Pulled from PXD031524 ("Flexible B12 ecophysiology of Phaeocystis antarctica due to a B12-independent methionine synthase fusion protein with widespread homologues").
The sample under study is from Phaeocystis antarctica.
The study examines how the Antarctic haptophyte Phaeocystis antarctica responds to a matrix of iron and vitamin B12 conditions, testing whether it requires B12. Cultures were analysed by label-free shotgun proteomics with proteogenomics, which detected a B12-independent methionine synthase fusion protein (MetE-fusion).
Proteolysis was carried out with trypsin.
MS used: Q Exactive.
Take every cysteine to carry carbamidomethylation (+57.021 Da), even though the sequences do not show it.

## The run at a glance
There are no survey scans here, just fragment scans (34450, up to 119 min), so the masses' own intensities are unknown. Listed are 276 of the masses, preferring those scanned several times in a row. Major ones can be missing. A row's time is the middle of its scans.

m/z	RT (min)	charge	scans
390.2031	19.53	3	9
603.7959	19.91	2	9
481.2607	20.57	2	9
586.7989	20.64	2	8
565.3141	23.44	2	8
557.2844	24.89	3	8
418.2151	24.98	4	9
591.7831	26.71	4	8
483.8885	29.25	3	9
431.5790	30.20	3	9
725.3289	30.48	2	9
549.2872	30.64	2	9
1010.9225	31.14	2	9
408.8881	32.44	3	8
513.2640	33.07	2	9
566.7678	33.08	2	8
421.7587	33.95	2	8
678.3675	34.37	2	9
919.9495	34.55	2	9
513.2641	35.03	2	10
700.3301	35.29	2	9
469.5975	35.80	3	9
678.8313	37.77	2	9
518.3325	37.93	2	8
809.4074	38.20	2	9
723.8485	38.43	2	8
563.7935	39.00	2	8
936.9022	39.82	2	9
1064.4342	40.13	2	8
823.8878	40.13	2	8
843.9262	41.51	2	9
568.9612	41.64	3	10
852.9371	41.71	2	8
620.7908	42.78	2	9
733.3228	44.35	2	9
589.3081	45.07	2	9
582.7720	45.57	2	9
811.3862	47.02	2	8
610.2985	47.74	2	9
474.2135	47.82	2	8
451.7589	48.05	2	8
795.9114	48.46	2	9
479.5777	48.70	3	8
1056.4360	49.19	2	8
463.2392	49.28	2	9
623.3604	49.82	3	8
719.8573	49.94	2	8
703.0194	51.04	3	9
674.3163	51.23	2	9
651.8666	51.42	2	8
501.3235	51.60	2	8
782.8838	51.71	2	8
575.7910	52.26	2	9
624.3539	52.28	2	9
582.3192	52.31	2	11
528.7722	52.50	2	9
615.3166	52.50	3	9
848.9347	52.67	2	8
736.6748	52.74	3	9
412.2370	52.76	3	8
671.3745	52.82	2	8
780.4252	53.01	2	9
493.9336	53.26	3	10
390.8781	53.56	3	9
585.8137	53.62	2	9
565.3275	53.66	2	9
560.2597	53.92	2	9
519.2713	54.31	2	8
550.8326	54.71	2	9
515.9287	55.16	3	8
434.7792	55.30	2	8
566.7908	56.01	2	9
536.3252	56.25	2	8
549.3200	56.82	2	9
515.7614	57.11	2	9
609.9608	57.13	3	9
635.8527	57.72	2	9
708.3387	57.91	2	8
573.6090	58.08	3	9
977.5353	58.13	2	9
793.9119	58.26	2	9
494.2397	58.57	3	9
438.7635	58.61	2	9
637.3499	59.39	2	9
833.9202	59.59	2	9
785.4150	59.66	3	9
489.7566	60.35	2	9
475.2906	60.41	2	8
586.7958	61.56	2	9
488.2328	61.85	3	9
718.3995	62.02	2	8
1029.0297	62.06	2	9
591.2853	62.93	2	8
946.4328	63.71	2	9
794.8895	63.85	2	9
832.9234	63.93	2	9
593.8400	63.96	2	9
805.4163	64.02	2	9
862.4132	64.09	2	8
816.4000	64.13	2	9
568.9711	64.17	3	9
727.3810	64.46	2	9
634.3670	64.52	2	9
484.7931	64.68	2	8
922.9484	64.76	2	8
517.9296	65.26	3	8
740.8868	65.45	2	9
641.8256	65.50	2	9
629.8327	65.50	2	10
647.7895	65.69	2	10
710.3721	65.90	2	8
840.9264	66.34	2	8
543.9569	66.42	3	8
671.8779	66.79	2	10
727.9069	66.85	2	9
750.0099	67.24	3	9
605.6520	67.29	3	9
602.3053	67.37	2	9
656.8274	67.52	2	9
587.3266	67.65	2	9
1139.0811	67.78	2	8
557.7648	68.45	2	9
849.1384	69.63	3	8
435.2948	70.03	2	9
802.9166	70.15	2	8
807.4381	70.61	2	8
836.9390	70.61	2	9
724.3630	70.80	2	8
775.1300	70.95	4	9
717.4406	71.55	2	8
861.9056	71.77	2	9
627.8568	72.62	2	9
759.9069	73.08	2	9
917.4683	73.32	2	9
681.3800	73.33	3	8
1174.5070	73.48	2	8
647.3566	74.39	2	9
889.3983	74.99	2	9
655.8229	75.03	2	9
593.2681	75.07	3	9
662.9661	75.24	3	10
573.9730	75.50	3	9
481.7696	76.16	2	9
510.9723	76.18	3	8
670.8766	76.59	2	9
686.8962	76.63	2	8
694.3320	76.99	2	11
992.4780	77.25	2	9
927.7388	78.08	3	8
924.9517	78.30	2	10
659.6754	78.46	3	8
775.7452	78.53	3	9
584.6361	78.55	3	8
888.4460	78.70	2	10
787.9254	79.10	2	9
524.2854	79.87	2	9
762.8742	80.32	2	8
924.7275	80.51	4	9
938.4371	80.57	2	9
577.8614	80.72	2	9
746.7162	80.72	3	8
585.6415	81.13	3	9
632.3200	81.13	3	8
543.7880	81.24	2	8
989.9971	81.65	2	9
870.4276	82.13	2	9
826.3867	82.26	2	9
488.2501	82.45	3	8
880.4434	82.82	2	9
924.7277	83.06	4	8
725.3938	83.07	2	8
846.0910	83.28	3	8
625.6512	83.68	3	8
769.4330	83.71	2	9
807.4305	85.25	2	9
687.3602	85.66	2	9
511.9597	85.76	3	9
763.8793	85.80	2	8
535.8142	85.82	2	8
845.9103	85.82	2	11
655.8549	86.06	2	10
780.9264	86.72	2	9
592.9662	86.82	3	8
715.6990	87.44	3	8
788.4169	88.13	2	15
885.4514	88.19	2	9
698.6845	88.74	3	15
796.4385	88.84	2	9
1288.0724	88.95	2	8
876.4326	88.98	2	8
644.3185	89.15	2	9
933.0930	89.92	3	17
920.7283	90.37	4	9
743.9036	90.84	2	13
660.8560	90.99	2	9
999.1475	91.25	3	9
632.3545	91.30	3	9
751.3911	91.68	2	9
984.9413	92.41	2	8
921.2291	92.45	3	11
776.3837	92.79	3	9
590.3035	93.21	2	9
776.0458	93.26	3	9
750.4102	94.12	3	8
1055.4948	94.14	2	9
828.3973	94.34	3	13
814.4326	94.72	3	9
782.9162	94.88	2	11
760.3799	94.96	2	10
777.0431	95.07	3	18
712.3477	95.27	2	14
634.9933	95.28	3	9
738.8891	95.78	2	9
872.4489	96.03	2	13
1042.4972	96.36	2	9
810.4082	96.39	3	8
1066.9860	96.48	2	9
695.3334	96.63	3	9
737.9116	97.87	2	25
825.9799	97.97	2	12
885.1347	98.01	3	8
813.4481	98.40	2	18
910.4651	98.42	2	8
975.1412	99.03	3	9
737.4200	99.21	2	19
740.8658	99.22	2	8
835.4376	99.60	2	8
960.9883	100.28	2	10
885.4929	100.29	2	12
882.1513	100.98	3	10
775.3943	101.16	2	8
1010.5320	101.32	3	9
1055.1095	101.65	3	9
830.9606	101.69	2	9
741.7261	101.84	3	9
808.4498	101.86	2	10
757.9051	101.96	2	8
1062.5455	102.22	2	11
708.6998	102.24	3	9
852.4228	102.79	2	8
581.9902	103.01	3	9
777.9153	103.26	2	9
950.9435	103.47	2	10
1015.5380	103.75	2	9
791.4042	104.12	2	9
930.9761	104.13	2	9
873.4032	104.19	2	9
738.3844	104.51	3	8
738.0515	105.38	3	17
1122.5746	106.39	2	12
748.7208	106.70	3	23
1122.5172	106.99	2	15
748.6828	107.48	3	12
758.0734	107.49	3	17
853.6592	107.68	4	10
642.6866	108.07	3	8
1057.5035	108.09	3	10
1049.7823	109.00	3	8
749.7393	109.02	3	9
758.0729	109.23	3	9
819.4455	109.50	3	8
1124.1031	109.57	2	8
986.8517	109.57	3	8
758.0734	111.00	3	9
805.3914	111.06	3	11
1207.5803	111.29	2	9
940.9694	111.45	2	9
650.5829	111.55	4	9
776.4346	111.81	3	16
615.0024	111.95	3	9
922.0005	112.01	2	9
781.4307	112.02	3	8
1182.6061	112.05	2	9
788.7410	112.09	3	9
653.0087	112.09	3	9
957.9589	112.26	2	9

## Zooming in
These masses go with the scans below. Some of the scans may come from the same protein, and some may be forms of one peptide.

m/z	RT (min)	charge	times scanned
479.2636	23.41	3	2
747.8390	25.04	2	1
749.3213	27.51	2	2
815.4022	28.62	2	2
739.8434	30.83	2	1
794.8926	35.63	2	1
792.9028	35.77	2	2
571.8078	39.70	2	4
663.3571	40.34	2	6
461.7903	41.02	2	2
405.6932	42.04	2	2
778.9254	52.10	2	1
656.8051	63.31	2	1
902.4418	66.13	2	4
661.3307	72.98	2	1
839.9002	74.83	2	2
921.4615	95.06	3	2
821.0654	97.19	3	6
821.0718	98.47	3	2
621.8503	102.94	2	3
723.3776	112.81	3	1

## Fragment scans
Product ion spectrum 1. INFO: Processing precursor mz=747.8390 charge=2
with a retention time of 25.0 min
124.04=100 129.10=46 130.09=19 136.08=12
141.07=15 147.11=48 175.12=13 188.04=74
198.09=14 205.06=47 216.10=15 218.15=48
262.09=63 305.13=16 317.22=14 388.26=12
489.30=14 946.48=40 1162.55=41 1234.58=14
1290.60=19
Peptide candidates:
- GM(+15.99)GASEDDVQTAVAK (confidence 0.99)
Protein: Ketosynthase family 3 (KS3) domain-containing protein (PANT1444_LOCUS21602, A0A7S0I5Z8)
Annotated peaks:
147.11  y1 +K
218.15  y2 +A
317.22  y3 +V
388.26  y4 +A
489.30  y5 +T
946.48  y9
1162.55  y11 +SE
1290.60  y13 +GA
205.06  b2 +GM(+15.99)
262.09  b3 +G
129.10  y1-H2O
130.09  y1-NH3
141.07  b2-CH4SO
198.09  b3-CH4SO
216.10  internal GAS

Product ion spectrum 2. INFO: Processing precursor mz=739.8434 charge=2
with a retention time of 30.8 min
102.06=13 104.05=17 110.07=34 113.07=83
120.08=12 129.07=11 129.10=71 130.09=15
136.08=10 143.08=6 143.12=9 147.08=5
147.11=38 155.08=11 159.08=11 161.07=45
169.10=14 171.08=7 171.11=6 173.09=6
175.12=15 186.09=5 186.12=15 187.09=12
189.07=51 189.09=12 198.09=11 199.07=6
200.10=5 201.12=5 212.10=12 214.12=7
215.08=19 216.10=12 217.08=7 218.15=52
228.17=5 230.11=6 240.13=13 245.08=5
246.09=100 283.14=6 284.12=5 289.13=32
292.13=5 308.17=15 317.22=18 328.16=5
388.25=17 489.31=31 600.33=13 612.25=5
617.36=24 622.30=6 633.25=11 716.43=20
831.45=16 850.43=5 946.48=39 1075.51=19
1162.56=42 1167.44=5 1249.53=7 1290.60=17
Against scan 1, this peptide measures about 15.99 Da lighter. The peaks in common include that scan's y1, y2, y3, y4, y5, y9 and y11. Moved by the same mass: scan 1's b2 to 189.07, b3 to 246.09.
Peptide candidates:
- GMGASEDDVQTAVAK (confidence 0.99)
Protein: Ketosynthase family 3 (KS3) domain-containing protein (PANT1444_LOCUS21602, A0A7S0I5Z8)
Annotated peaks:
147.11  y1 +K
218.15  y2 +A
317.22  y3 +V
388.25  y4 +A
489.31  y5 +T
617.36  y6 +Q
716.43  y7 +V
831.45  y8 +D
946.48  y9 +D
1162.56  y11 +SE
189.07  b2 +GM
246.09  b3 +G
129.10  y1-H2O
130.09  y1-NH3
201.12  y2-NH3
600.33  y6-NH3
161.07  a2
129.07  internal GA
143.12  internal AV-CO
155.08  internal TA-H2O
159.08  internal AS
171.11  internal AV
173.09  internal TA
189.09  internal SE-CO
198.09  internal GAS-H2O
199.07  internal SE-H2O
212.10  internal QT-H2O
216.10  internal GAS
217.08  internal SE
230.11  internal QT
245.08  internal ED
102.06  E immonium
104.05  M immonium

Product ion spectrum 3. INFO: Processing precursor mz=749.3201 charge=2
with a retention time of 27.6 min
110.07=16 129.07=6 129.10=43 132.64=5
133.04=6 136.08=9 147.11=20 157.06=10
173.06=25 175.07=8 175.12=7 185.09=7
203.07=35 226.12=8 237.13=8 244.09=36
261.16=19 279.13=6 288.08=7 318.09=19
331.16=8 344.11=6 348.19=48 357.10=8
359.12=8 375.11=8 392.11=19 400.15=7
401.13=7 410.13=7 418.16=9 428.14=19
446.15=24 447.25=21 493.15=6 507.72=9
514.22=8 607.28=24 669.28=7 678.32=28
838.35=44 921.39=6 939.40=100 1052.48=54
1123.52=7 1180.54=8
Peptide candidates:
- SDDGALTCACVSNK (confidence 0.99)
Protein: Uncharacterized protein (PANT1444_LOCUS8944, A0A7S0ELE4)
Annotated peaks:
147.11  y1 +K
261.16  y2 +N
348.19  y3 +S
447.25  y4 +V
607.28  y5 +C
678.32  y6 +A
838.35  y7 +C
939.40  y8 +T
1052.48  y9 +L
1123.52  y10 +A
1180.54  y11 +G
203.07  b2 +SD
318.09  b3 +D
375.11  b4 +G
446.15  b5 +A
129.10  y1-H2O
331.16  y3-NH3
921.39  y8-H2O
357.10  b4-H2O
428.14  b5-H2O
175.07  a2
418.16  a5
129.07  internal GA
173.06  internal DG
244.09  internal DGA
288.08  internal DDG
359.12  internal DDGA
392.11  internal CAC
493.15  internal TCAC
133.04  C(cam) immonium

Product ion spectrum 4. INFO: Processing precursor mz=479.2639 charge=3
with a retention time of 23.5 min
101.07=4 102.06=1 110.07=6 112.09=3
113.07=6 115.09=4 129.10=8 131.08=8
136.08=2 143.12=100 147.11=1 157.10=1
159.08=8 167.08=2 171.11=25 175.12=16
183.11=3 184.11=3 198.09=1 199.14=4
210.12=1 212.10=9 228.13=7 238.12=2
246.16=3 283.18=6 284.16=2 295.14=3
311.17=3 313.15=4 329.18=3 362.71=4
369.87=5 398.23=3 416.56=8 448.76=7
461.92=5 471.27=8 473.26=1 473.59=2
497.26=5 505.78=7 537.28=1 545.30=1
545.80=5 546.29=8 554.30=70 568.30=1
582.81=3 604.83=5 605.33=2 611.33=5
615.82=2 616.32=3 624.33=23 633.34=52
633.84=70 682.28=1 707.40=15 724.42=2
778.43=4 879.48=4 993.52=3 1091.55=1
Peptide candidates:
- GLGTPNTAPRPQAR (confidence 0.99)
Protein: Uncharacterized protein (PANT1444_LOCUS3508, A0A7S0H9H3)
Annotated peaks:
175.12  y1 +R
246.16  y2 +A
471.27  y4 +PQ
724.42  y6 +PR
362.71  y6++
398.23  y7++ +A
448.76  y8++ +T
505.78  y9++ +N
554.30  y10++ +P
604.83  y11++ +T
633.34  y12++ +G
171.11  b2 +GL
228.13  b3 +G
329.18  b4 +T
707.40  y6-NH3
778.43  y7-NH3
879.48  y8-NH3
993.52  y9-NH3
497.26  y9-NH3++
545.30  y10-H2O++
545.80  y10-NH3++
624.33  y12-H2O++
210.12  b3-H2O
311.17  b4-H2O
143.12  a2
473.26  prec-H2O+++
473.59  prec-NH3+++
131.08  internal GT-CO
159.08  internal GT
184.11  internal PN-CO
212.10  internal PN
295.14  internal TPN-H2O
313.15  internal TPN
101.07  Q immonium
112.09  R-NH3 immonium
633.84  y12++ isotope

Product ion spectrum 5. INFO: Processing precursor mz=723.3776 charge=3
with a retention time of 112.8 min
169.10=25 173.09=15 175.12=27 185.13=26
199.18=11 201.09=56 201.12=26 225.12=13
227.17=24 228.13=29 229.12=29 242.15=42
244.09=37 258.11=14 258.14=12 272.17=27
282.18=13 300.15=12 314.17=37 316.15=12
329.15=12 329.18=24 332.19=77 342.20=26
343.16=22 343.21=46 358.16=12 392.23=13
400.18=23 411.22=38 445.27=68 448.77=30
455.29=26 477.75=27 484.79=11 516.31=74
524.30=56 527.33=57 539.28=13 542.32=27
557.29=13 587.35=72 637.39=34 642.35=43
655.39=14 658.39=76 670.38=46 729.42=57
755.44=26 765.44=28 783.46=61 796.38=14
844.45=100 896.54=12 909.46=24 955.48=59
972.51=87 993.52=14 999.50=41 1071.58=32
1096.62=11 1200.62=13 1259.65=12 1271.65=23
Peptide candidates:
- AEENAPAIIFIDEIDAIAPR (confidence 0.99)
Protein: Vesicle-fusing ATPase (PANT1444_LOCUS8163, A0A7S0HIC7)
Annotated peaks:
175.12  y1 +R
272.17  y2 +P
343.21  y3 +A
527.33  y5 +AI
642.35  y6 +D
755.44  y7 +I
999.50  y9 +DE
1259.65  y11 +FI
201.09  b2 +AE
796.38  b8
909.46  b9 +I
173.09  a2

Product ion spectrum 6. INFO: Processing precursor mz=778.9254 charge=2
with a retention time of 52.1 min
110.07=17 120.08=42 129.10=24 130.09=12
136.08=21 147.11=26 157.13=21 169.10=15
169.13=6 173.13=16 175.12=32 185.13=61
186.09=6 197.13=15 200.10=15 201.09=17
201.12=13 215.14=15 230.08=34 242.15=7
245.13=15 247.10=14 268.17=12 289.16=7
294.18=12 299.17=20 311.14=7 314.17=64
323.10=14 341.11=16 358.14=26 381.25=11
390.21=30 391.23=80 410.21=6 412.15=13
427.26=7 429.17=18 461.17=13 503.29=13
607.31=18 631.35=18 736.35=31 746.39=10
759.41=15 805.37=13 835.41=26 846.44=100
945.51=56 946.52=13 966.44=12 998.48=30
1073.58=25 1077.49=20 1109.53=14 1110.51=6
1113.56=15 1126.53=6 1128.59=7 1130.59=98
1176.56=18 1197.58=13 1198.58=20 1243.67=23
Peptide candidates:
- IAELGQVSQQITNR (confidence 0.99)
Protein: Uncharacterized protein (PANT1444_LOCUS3508, A0A7S0H9H3)
Annotated peaks:
175.12  y1 +R
289.16  y2 +N
390.21  y3 +T
503.29  y4 +I
631.35  y5 +Q
759.41  y6 +Q
846.44  y7 +S
945.51  y8 +V
1073.58  y9 +Q
1130.59  y10 +G
1243.67  y11 +L
185.13  b2 +IA
314.17  b3 +E
427.26  b4 +L
1113.56  y10-NH3
157.13  a2
186.09  internal GQ
197.13  internal IT-H2O
201.09  internal AE
215.14  internal IT
242.15  internal QI
299.17  internal LGQ

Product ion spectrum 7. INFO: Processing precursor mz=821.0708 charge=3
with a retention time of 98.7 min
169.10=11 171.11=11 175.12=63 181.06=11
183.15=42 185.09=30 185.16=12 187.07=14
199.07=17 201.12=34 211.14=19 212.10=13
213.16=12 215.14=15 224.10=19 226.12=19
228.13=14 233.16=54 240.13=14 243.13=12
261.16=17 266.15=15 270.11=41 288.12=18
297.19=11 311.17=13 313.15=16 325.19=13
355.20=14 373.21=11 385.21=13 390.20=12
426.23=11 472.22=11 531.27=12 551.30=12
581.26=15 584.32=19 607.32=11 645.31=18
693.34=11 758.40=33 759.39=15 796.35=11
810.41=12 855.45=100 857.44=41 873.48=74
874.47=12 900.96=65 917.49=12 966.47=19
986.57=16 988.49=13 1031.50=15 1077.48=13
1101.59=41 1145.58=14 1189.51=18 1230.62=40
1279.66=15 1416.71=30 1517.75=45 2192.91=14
Peptide candidates:
- ESAIEMPSVTWEDIGGLEDVKR (confidence 0.90)
Protein: Vesicle-fusing ATPase (PANT1444_LOCUS8163, A0A7S0HIC7)
Annotated peaks:
175.12  y1 +R
873.48  y8
986.57  y9 +I
1101.59  y10 +D
551.30  y10++
1230.62  y11 +E
1416.71  y12 +W
1517.75  y13 +T
759.39  y13++
900.96  y16++ +PSV
966.47  y17++ +M
288.12  b3 +ESA
855.45  y8-H2O
607.32  y11-NH3++
199.07  b2-H2O
270.11  b3-H2O
171.11  internal IG
185.09  internal PS
201.12  internal VT
215.14  internal IE-CO
228.13  internal IGG
243.13  internal IE
385.21  internal PSVT

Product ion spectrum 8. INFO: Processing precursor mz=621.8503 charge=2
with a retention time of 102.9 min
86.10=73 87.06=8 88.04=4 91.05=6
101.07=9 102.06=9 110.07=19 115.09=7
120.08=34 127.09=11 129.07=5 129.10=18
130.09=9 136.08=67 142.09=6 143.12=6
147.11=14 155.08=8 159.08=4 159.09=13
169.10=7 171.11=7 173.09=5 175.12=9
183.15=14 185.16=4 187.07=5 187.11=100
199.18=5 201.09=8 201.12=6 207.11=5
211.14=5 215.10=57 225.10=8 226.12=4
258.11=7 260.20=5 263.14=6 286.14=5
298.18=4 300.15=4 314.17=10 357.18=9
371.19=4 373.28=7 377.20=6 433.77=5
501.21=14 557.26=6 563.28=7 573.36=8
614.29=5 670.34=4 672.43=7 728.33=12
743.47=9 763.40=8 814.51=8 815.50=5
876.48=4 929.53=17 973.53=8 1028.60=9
Peptide candidates:
- DVVDAAVAELLK (confidence 0.99)
Protein: WHEP-TRS domain-containing protein (PANT1444_LOCUS9028, A0A7S0EIF8)
Annotated peaks:
147.11  y1 +K
260.20  y2 +L
373.28  y3 +L
573.36  y5 +AE
672.43  y6 +V
743.47  y7 +A
814.51  y8 +A
929.53  y9 +D
1028.60  y10 +V
215.10  b2 +DV
314.17  b3 +V
670.34  b7
129.10  y1-H2O
130.09  y1-NH3
88.04  a1
187.11  a2
143.12  internal AV-CO
159.08  internal DA-CO
171.11  internal AV
173.09  internal AE-CO
187.07  internal DA
201.09  internal AE
258.11  internal DAA
286.14  internal VDA
300.15  internal VAE
357.18  internal VDAA
371.19  internal AVAE
86.10  L/I immonium
102.06  E immonium
Another precursor seems to contribute: HSEFINYPISLWTEK (3+, m/z 621.98): b2 225.10, y3 377.20, b4 501.21, y4 563.28, b5 614.29, b6 728.33, y6 763.40, y7 876.48, y8 973.53

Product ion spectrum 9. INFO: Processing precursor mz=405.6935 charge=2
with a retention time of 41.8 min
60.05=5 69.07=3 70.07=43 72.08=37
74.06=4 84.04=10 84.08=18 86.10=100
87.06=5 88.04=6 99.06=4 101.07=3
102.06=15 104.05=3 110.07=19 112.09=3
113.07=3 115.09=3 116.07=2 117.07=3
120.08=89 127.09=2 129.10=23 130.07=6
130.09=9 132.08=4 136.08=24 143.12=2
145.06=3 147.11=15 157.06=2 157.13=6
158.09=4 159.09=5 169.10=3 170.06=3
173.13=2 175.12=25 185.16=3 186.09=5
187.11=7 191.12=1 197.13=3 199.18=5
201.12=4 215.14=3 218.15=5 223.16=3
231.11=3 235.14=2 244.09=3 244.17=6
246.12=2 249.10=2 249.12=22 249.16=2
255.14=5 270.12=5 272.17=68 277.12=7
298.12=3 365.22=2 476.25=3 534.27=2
Peptide candidates: no confident match

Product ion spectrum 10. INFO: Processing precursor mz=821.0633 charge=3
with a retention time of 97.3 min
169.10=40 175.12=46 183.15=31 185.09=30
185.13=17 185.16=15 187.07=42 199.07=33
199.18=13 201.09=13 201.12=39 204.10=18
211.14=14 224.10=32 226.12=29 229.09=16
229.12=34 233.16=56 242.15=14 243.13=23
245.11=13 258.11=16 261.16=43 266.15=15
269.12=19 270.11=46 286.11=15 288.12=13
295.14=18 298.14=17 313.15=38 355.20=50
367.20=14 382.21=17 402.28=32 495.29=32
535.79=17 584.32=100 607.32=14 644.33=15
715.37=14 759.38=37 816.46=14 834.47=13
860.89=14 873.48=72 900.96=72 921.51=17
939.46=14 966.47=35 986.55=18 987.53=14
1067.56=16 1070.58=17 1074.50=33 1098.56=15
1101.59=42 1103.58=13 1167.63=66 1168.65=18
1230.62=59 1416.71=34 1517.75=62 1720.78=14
Same precursor as scan 7. The peaks in common include scan 7's y9, y10, y11, y12, y13, y13++, y16++ and y17++.
Peptide candidates:
- ESAIEMPSVTWEDIGGLEDVKR (confidence 0.90)
Protein: Vesicle-fusing ATPase (PANT1444_LOCUS8163, A0A7S0HIC7)
Annotated peaks:
175.12  y1 +R
402.28  y3 +VK
816.46  y7
873.48  y8 +G
986.55  y9 +I
1101.59  y10 +D
1230.62  y11 +E
1416.71  y12 +W
1517.75  y13 +T
759.38  y13++
900.96  y16++ +PSV
966.47  y17++ +M
288.12  b3 +ESA
607.32  y11-NH3++
199.07  b2-H2O
270.11  b3-H2O

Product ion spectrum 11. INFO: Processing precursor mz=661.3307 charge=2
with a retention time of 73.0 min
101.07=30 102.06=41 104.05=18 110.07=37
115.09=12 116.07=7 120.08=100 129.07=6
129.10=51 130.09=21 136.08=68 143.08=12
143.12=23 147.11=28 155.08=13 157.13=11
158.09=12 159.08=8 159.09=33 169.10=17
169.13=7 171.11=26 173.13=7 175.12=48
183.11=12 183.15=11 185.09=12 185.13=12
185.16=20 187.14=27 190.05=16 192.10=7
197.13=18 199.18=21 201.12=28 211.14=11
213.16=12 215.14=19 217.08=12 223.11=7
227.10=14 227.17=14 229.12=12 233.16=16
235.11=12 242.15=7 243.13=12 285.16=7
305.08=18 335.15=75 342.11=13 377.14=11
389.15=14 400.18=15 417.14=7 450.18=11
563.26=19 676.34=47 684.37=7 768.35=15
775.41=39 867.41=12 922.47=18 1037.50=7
Peptide candidates:
- LGNDFVLLDCR (confidence 0.99)
Protein: diaminopimelate epimerase (PANT1444_LOCUS12399, A0A7S0ETS4)
Annotated peaks:
175.12  y1 +R
335.15  y2 +C
450.18  y3 +D
563.26  y4 +L
676.34  y5 +L
775.41  y6 +V
1037.50  y8 +DF
171.11  b2 +LG
285.16  b3 +N
400.18  b4 +D
158.09  y1-NH3
143.12  a2
377.14  internal NDF
389.15  internal LDC
120.08  F immonium

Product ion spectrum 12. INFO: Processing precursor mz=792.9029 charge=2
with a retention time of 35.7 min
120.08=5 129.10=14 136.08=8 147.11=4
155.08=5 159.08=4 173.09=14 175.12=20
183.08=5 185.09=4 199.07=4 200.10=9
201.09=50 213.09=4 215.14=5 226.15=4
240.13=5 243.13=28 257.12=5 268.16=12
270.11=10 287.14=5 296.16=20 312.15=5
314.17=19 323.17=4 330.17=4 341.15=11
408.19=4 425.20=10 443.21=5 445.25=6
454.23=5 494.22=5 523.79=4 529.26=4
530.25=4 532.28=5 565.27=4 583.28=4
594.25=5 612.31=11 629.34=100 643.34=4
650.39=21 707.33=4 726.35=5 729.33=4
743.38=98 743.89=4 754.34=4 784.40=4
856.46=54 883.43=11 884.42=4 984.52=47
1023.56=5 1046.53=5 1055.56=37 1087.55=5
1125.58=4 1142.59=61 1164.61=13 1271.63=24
Peptide candidates:
- EALESAQINPSGNVR (confidence 0.99)
Protein: Ketosynthase family 3 (KS3) domain-containing protein (PANT1444_LOCUS21602, A0A7S0I5Z8)
Annotated peaks:
175.12  y1 +R
445.25  y4 +GNV
532.28  y5 +S
629.34  y6 +P
743.38  y7 +N
856.46  y8 +I
984.52  y9 +Q
1055.56  y10 +A
1142.59  y11 +S
1271.63  y12 +E
201.09  b2 +EA
314.17  b3 +L
443.21  b4 +E
530.25  b5 +S
729.33  b7 +AQ
612.31  y6-NH3
726.35  y7-NH3
183.08  b2-H2O
296.16  b3-H2O
425.20  b4-H2O
583.28  b6-H2O
173.09  a2
784.40  prec-NH3++
159.08  internal SA
185.09  internal PS
200.10  internal AQ
215.14  internal LE-CO
243.13  internal LE
287.14  internal SAQ
312.15  internal LES-H2O
330.17  internal LES

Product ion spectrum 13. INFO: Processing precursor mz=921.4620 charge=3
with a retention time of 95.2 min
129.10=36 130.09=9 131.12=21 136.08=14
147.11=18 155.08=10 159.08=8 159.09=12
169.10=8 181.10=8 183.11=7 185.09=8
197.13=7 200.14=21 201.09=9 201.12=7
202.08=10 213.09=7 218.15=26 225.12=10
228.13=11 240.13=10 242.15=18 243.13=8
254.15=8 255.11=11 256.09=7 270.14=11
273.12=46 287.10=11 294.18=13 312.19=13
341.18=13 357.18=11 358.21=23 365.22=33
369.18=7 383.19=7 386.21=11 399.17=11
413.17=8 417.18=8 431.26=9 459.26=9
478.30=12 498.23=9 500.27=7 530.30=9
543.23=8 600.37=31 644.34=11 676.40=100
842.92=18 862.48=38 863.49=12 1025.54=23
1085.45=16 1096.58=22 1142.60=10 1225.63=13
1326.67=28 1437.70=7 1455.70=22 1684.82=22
Peptide candidates: not identified
Some peaks fit a peptide that may have been co-isolated: ASNIETEAYWPTLFAK (2+, m/z 920.96): y1 147.11, b2 159.08, y2 218.15, b3 273.12, y3 365.22, y4 478.30, y6 676.40, y7 862.48, y8 1025.54, y9 1096.58, y10 1225.63, y11 1326.67

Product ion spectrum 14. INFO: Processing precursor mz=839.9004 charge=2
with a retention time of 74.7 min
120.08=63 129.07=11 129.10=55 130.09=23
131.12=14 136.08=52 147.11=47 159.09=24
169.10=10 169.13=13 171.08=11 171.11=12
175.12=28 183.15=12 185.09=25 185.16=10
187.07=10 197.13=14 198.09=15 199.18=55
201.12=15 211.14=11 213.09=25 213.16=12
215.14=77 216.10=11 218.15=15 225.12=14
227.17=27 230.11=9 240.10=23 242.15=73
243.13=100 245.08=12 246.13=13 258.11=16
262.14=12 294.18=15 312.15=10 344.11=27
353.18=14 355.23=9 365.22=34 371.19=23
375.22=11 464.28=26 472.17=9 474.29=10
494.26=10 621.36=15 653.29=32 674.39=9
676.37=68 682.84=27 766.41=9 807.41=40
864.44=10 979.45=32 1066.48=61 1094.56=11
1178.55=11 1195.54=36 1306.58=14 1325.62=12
Peptide candidates:
- LELQESGDMPDVFAK (confidence 0.99)
Protein: FACT complex subunit SSRP1 (PANT1444_LOCUS3342, A0A7S0E5U4)
Annotated peaks:
147.11  y1 +K
218.15  y2 +A
365.22  y3 +F
464.28  y4 +V
676.37  y6 +PD
807.41  y7 +M
979.45  y9 +GD
1066.48  y10 +S
1195.54  y11 +E
243.13  b2 +LE
129.10  y1-H2O
130.09  y1-NH3
201.12  y2-NH3
653.29  y12-H2O++
225.12  b2-H2O
215.14  a2
185.09  internal PD-CO
213.09  internal PD
230.11  internal QE-CO
240.10  internal QE-H2O
242.15  internal LQ
258.11  internal QE
312.15  internal PDV
353.18  internal ELQ-H2O
371.19  internal ELQ
120.08  F immonium

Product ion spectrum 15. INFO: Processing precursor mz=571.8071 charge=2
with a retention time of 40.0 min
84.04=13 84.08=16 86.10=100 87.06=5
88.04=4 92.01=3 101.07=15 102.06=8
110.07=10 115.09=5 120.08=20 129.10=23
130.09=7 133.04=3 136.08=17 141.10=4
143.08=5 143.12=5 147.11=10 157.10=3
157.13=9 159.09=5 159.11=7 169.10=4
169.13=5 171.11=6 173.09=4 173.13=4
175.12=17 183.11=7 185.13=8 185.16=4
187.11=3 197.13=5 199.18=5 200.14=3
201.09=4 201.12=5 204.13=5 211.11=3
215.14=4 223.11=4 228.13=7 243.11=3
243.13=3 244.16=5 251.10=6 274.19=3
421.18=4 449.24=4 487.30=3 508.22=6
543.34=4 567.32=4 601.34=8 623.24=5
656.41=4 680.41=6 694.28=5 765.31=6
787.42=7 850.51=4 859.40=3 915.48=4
Peptide candidates:
- LAVDGALCPAR (confidence 0.90)
Protein: Uncharacterized protein (PANT1444_LOCUS14889, A0A7S0HUG8)
Annotated peaks:
175.12  y1 +R
859.40  y8
185.13  b2 +LA
157.13  a2
86.10  L/I immonium
88.04  D immonium
133.04  C(cam) immonium

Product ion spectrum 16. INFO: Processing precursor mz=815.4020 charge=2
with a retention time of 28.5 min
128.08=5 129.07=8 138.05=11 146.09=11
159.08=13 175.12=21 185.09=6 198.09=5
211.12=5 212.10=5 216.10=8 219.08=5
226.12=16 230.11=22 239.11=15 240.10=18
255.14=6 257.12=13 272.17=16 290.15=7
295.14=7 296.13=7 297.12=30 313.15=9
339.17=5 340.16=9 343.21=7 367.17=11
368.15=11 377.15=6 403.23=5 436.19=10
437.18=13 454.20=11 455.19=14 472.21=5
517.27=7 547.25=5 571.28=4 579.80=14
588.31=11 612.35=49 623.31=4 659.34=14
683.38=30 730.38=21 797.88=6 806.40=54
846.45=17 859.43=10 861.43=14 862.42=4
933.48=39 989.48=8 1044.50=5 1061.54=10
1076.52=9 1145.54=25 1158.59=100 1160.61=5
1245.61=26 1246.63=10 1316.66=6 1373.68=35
Peptide candidates:
- QQGASPQSYAPATAPR (confidence 0.99)
Protein: Uncharacterized protein (PANT1444_LOCUS3508, A0A7S0H9H3)
Annotated peaks:
175.12  y1 +R
272.17  y2 +P
343.21  y3 +A
612.35  y6 +PAT
683.38  y7 +A
846.45  y8 +Y
933.48  y9 +S
1061.54  y10 +Q
1158.59  y11 +P
579.80  y11++
1245.61  y12 +S
623.31  y12++
1316.66  y13 +A
1373.68  y14 +G
257.12  b2 +QQ
472.21  b5 +GAS
255.14  y2-NH3
1044.50  y10-NH3
571.28  y11-NH3++
239.11  b2-H2O
240.10  b2-NH3
296.13  b3-H2O
297.12  b3-NH3
367.17  b4-H2O
368.15  b4-NH3
454.20  b5-H2O
455.19  b5-NH3
806.40  prec-H2O++
129.07  internal GA
159.08  internal AS
185.09  internal SP
198.09  internal QS-H2O
216.10  internal QS
226.12  internal PQ
295.14  internal SPQ-H2O
313.15  internal SPQ
547.25  internal PQSYA

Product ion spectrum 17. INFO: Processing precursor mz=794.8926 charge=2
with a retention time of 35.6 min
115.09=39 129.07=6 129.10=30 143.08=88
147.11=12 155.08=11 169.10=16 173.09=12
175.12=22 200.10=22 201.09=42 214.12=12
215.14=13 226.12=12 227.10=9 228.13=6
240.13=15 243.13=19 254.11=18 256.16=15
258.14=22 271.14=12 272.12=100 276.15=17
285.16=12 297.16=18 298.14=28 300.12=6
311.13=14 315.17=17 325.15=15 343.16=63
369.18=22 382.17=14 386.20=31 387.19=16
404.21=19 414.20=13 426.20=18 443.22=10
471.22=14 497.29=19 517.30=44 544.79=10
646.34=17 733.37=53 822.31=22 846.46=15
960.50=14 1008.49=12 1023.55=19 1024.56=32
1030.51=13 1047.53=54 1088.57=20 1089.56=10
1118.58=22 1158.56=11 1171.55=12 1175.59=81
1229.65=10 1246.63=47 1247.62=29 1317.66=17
Peptide candidates:
- AAEAAGASNLSELQEK (confidence 0.99)
Protein: WHEP-TRS domain-containing protein (PANT1444_LOCUS9028, A0A7S0EIF8)
Annotated peaks:
147.11  y1 +K
276.15  y2 +E
404.21  y3 +Q
517.30  y4 +L
646.34  y5 +E
733.37  y6 +S
846.46  y7 +L
960.50  y8 +N
1047.53  y9 +S
1118.58  y10 +A
1175.59  y11 +G
1246.63  y12 +A
1317.66  y13 +A
143.08  b2 +AA
272.12  b3 +E
343.16  b4 +A
414.20  b5 +A
471.22  b6 +G
129.10  y1-H2O
258.14  y2-H2O
386.20  y3-H2O
387.19  y3-NH3
1030.51  y9-NH3
1158.56  y11-NH3
254.11  b3-H2O
325.15  b4-H2O
115.09  a2
315.17  a4
443.22  a6
129.07  internal AG
173.09  internal AE-CO
200.10  internal AAG
201.09  internal AE
228.13  internal NL
271.14  internal AAGA

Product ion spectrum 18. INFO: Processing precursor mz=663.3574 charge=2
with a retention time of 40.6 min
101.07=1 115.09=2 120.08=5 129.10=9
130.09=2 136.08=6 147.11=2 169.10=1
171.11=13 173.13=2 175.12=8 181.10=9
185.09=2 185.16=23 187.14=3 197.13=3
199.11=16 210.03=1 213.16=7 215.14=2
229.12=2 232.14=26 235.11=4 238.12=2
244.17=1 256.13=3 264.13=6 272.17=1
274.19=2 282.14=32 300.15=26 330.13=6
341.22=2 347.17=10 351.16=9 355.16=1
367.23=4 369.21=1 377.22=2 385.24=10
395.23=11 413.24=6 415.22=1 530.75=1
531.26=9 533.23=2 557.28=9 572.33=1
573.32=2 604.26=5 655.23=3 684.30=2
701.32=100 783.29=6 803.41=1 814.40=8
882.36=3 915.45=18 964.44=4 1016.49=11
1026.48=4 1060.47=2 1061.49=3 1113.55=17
Peptide candidates:
- LVPTTLPAADDGR (confidence 0.99)
Protein: diaminopimelate epimerase (PANT1444_LOCUS12399, A0A7S0ETS4)
Annotated peaks:
175.12  y1 +R
232.14  y2 +G
347.17  y3 +D
533.23  y5 +AD
604.26  y6 +A
701.32  y7 +P
351.16  y7++
814.40  y8 +L
915.45  y9 +T
1016.49  y10 +T
1113.55  y11 +P
557.28  y11++
213.16  b2 +LV
684.30  y7-NH3
185.16  a2
169.10  internal PA
171.11  internal PT-CO
181.10  internal PT-H2O
187.14  internal TL-CO
197.13  internal VP
199.11  internal PT
215.14  internal TL
282.14  internal PTT-H2O
300.15  internal PTT
355.16  internal PAAD
413.24  internal PTTL

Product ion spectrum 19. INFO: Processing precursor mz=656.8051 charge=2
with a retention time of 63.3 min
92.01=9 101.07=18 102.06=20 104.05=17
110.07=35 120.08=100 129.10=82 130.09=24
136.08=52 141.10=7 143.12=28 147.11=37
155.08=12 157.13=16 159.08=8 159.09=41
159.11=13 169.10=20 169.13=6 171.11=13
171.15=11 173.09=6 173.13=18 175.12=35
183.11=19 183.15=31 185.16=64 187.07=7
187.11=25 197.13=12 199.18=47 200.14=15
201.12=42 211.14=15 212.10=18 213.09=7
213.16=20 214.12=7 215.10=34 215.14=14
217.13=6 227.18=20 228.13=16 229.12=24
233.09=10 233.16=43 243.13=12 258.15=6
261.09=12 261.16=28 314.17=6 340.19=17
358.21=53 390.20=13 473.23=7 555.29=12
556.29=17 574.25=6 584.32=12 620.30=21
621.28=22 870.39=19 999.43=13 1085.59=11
Peptide candidates:
- VDVESYFDPNK (confidence 0.99)
Protein: Ketosynthase family 3 (KS3) domain-containing protein (PANT1444_LOCUS21602, A0A7S0I5Z8)
Annotated peaks:
147.11  y1 +K
261.16  y2 +N
358.21  y3 +P
473.23  y4 +D
620.30  y5 +F
870.39  y7 +SY
999.43  y8 +E
215.10  b2 +VD
314.17  b3 +V
129.10  y1-H2O
130.09  y1-NH3
187.11  a2
102.06  E immonium
120.08  F immonium
136.08  Y immonium

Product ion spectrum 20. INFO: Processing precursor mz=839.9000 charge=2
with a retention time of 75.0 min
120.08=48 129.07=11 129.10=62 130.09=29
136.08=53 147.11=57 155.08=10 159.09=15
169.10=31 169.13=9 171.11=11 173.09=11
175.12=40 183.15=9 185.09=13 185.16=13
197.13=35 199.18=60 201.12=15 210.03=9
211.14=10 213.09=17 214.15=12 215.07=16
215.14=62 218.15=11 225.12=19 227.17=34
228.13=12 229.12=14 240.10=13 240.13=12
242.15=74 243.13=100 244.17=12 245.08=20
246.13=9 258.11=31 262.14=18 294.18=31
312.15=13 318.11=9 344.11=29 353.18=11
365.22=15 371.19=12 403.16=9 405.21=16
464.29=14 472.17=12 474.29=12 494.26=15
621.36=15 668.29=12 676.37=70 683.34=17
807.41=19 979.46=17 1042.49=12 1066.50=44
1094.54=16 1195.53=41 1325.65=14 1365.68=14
Same precursor as scan 14 and at about the same time. Recurring here: that scan's y2, y3, y4, y6, y7, y9, y10 and y11.
Peptide candidates:
- LELQESGDMPDVFAK (confidence 0.98)
Protein: FACT complex subunit SSRP1 (PANT1444_LOCUS3342, A0A7S0E5U4)
Annotated peaks:
147.11  y1 +K
218.15  y2 +A
365.22  y3 +F
464.29  y4 +V
676.37  y6 +PD
807.41  y7 +M
979.46  y9 +GD
1066.50  y10 +S
1195.53  y11 +E
243.13  b2 +LE
129.10  y1-H2O
130.09  y1-NH3
201.12  y2-NH3
225.12  b2-H2O
215.14  a2
312.15  internal PDV
353.18  internal ELQ-H2O
371.19  internal ELQ
120.08  F immonium

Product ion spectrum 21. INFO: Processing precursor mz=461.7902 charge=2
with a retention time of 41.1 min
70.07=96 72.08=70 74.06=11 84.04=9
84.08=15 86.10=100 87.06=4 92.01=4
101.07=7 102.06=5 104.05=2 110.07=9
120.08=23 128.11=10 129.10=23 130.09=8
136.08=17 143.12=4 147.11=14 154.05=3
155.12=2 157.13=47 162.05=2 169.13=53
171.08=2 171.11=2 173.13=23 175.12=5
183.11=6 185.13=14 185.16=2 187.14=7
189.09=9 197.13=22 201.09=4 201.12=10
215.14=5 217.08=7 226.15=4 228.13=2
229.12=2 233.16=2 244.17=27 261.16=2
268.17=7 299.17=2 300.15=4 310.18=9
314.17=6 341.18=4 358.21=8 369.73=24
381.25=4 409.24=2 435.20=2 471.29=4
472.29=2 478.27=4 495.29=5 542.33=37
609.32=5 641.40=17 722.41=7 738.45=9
Peptide candidates:
- ALPVALNPK (confidence 0.99)
Protein: Uncharacterized protein (PANT1444_LOCUS8944, A0A7S0ELE4)
Annotated peaks:
147.11  y1 +K
244.17  y2 +P
358.21  y3 +N
471.29  y4 +L
542.33  y5 +A
641.40  y6 +V
738.45  y7 +P
369.73  y7++
185.13  b2 +AL
381.25  b4 +PV
129.10  y1-H2O
130.09  y1-NH3
226.15  y2-H2O
341.18  y3-NH3
157.13  a2
143.12  internal VA-CO
169.13  internal PV-CO
171.11  internal VA
197.13  internal PV
228.13  internal LN
268.17  internal PVA
299.17  internal ALN
495.29  internal PVALN
70.07  P immonium
72.08  V immonium
84.08  K-NH3 immonium
86.10  L/I immonium
87.06  N immonium

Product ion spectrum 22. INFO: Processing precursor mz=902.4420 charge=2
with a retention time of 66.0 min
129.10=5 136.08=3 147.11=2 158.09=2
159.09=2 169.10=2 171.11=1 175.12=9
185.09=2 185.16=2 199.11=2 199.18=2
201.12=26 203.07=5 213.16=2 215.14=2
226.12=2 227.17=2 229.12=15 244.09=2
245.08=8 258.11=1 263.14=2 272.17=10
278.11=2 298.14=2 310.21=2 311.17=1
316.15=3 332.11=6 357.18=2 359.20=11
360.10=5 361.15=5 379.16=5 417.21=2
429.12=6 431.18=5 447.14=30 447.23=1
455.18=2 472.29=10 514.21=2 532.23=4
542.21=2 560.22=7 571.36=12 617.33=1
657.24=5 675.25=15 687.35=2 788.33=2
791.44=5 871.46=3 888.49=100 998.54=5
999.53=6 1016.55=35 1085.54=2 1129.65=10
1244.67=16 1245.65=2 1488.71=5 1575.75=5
Peptide candidates:
- DISDEDIQPGYVLSPR (confidence 0.99)
Protein: Tr-type G domain-containing protein (PANT1444_LOCUS1287, A0A7S0DXT8)
Annotated peaks:
175.12  y1 +R
272.17  y2 +P
359.20  y3 +S
472.29  y4 +L
571.36  y5 +V
791.44  y7 +GY
888.49  y8 +P
1016.55  y9 +Q
1129.65  y10 +I
1244.67  y11 +D
687.35  y12++ +E
1488.71  y13 +D
1575.75  y14 +S
229.12  b2 +DI
316.15  b3 +S
431.18  b4 +D
560.22  b5 +E
675.25  b6 +D
788.33  b7 +I
158.09  y1-NH3
871.46  y8-NH3
998.54  y9-H2O
999.53  y9-NH3
298.14  b3-H2O
542.21  b5-H2O
657.24  b6-H2O
201.12  a2
185.09  internal SP
185.16  internal VL-CO
203.07  internal SD
213.16  internal VL
226.12  internal QP
245.08  internal DE
263.14  internal YV
332.11  internal SDE
357.18  internal DIQ
360.10  internal DED
417.21  internal PGYV
447.14  internal SDED
617.33  internal PGYVLS
136.08  Y immonium

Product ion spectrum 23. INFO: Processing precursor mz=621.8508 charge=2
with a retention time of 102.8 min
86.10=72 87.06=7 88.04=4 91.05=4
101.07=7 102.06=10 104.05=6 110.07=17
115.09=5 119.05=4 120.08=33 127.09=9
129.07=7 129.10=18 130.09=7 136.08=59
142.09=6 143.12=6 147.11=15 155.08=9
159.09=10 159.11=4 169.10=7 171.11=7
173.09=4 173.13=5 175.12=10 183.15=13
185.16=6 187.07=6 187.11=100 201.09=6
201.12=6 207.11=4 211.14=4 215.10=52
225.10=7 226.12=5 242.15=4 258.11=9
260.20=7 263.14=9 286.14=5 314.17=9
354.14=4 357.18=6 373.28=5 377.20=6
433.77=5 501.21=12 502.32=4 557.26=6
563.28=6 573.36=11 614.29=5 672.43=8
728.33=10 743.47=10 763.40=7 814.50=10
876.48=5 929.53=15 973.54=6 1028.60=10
Same precursor as scan 8 and at about the same time. Recurring here: that scan's y2, y3, y5, y6, y7, y8, y9 and y10.
Peptide candidates:
- DVVDAAVAELLK (confidence 0.99)
Protein: WHEP-TRS domain-containing protein (PANT1444_LOCUS9028, A0A7S0EIF8)
Annotated peaks:
147.11  y1 +K
260.20  y2 +L
373.28  y3 +L
502.32  y4 +E
573.36  y5 +A
672.43  y6 +V
743.47  y7 +A
814.50  y8 +A
929.53  y9 +D
1028.60  y10 +V
215.10  b2 +DV
314.17  b3 +V
129.10  y1-H2O
130.09  y1-NH3
88.04  a1
187.11  a2
143.12  internal AV-CO
171.11  internal AV
173.09  internal AE-CO
187.07  internal DA
201.09  internal AE
242.15  internal AAV
258.11  internal DAA
286.14  internal VDA
357.18  internal VDAA
86.10  L/I immonium
102.06  E immonium
Another precursor seems to contribute: HSEFINYPISLWTEK (3+, m/z 621.98): b2 225.10, b3 354.14, y3 377.20, b4 501.21, y4 563.28, b6 728.33, y6 763.40, y7 876.48, y8 973.54

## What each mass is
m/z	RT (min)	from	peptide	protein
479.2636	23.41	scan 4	GLGTPNTAPRPQAR	Uncharacterized protein (A0A7S0H9H3)
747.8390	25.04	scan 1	GM(+15.99)GASEDDVQTAVAK	Ketosynthase family 3 (KS3) domain-containing protein (A0A7S0I5Z8)
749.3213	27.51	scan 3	SDDGALTCACVSNK	Uncharacterized protein (A0A7S0ELE4)
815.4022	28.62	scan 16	QQGASPQSYAPATAPR	Uncharacterized protein (A0A7S0H9H3)
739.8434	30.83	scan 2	GMGASEDDVQTAVAK	Ketosynthase family 3 (KS3) domain-containing protein (A0A7S0I5Z8)
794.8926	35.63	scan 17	AAEAAGASNLSELQEK	WHEP-TRS domain-containing protein (A0A7S0EIF8)
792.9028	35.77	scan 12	EALESAQINPSGNVR	Ketosynthase family 3 (KS3) domain-containing protein (A0A7S0I5Z8)
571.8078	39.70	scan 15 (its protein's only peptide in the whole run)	LAVDGALCPAR	Uncharacterized protein (A0A7S0HUG8) (rests on one peptide)
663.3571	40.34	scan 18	LVPTTLPAADDGR	diaminopimelate epimerase (A0A7S0ETS4)
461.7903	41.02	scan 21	ALPVALNPK	Uncharacterized protein (A0A7S0ELE4)
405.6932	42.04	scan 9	not assigned	-
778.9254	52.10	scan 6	IAELGQVSQQITNR	Uncharacterized protein (A0A7S0H9H3)
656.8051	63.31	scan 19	VDVESYFDPNK	Ketosynthase family 3 (KS3) domain-containing protein (A0A7S0I5Z8)
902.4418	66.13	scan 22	DISDEDIQPGYVLSPR	Tr-type G domain-containing protein (A0A7S0DXT8)
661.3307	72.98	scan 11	LGNDFVLLDCR	diaminopimelate epimerase (A0A7S0ETS4)
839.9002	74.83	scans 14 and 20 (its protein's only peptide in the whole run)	LELQESGDMPDVFAK	FACT complex subunit SSRP1 (A0A7S0E5U4) (rests on one peptide)
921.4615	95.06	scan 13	not assigned	-
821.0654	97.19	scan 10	ESAIEMPSVTWEDIGGLEDVKR	Vesicle-fusing ATPase (A0A7S0HIC7)
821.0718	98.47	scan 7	ESAIEMPSVTWEDIGGLEDVKR	Vesicle-fusing ATPase (A0A7S0HIC7)
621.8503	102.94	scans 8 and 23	DVVDAAVAELLK	WHEP-TRS domain-containing protein (A0A7S0EIF8)
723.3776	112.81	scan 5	AEENAPAIIFIDEIDAIAPR	Vesicle-fusing ATPase (A0A7S0HIC7)

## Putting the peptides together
- Scans 1, 2, 12 and 19: 3 peptides of Ketosynthase family 3 (KS3) domain-containing protein (PANT1444_LOCUS21602, A0A7S0I5Z8). These scans cover residues 76-86, 133-147 and 181-195 of its 511 residues.
- Scans 3 and 21: 2 peptides of Uncharacterized protein (PANT1444_LOCUS8944, A0A7S0ELE4). These scans cover residues 49-62 and 71-79 of its 112 residues.
- Scans 4, 6 and 16: 3 peptides of Uncharacterized protein (PANT1444_LOCUS3508, A0A7S0H9H3). These scans cover residues 28-41, 70-83 and 89-104 of its 289 residues.
- Scans 5, 7 and 10: 2 peptides of Vesicle-fusing ATPase (PANT1444_LOCUS8163, A0A7S0HIC7). These scans cover residues 41-60 and 214-235 of its 271 residues.
- Scans 8, 17 and 23: 2 peptides of WHEP-TRS domain-containing protein (PANT1444_LOCUS9028, A0A7S0EIF8). These scans cover residues 14-25 and 40-55 of its 116 residues.
- Scans 11 and 18: 2 peptides of diaminopimelate epimerase (PANT1444_LOCUS12399, A0A7S0ETS4). These scans cover residues 28-38 and 151-163 of its 303 residues.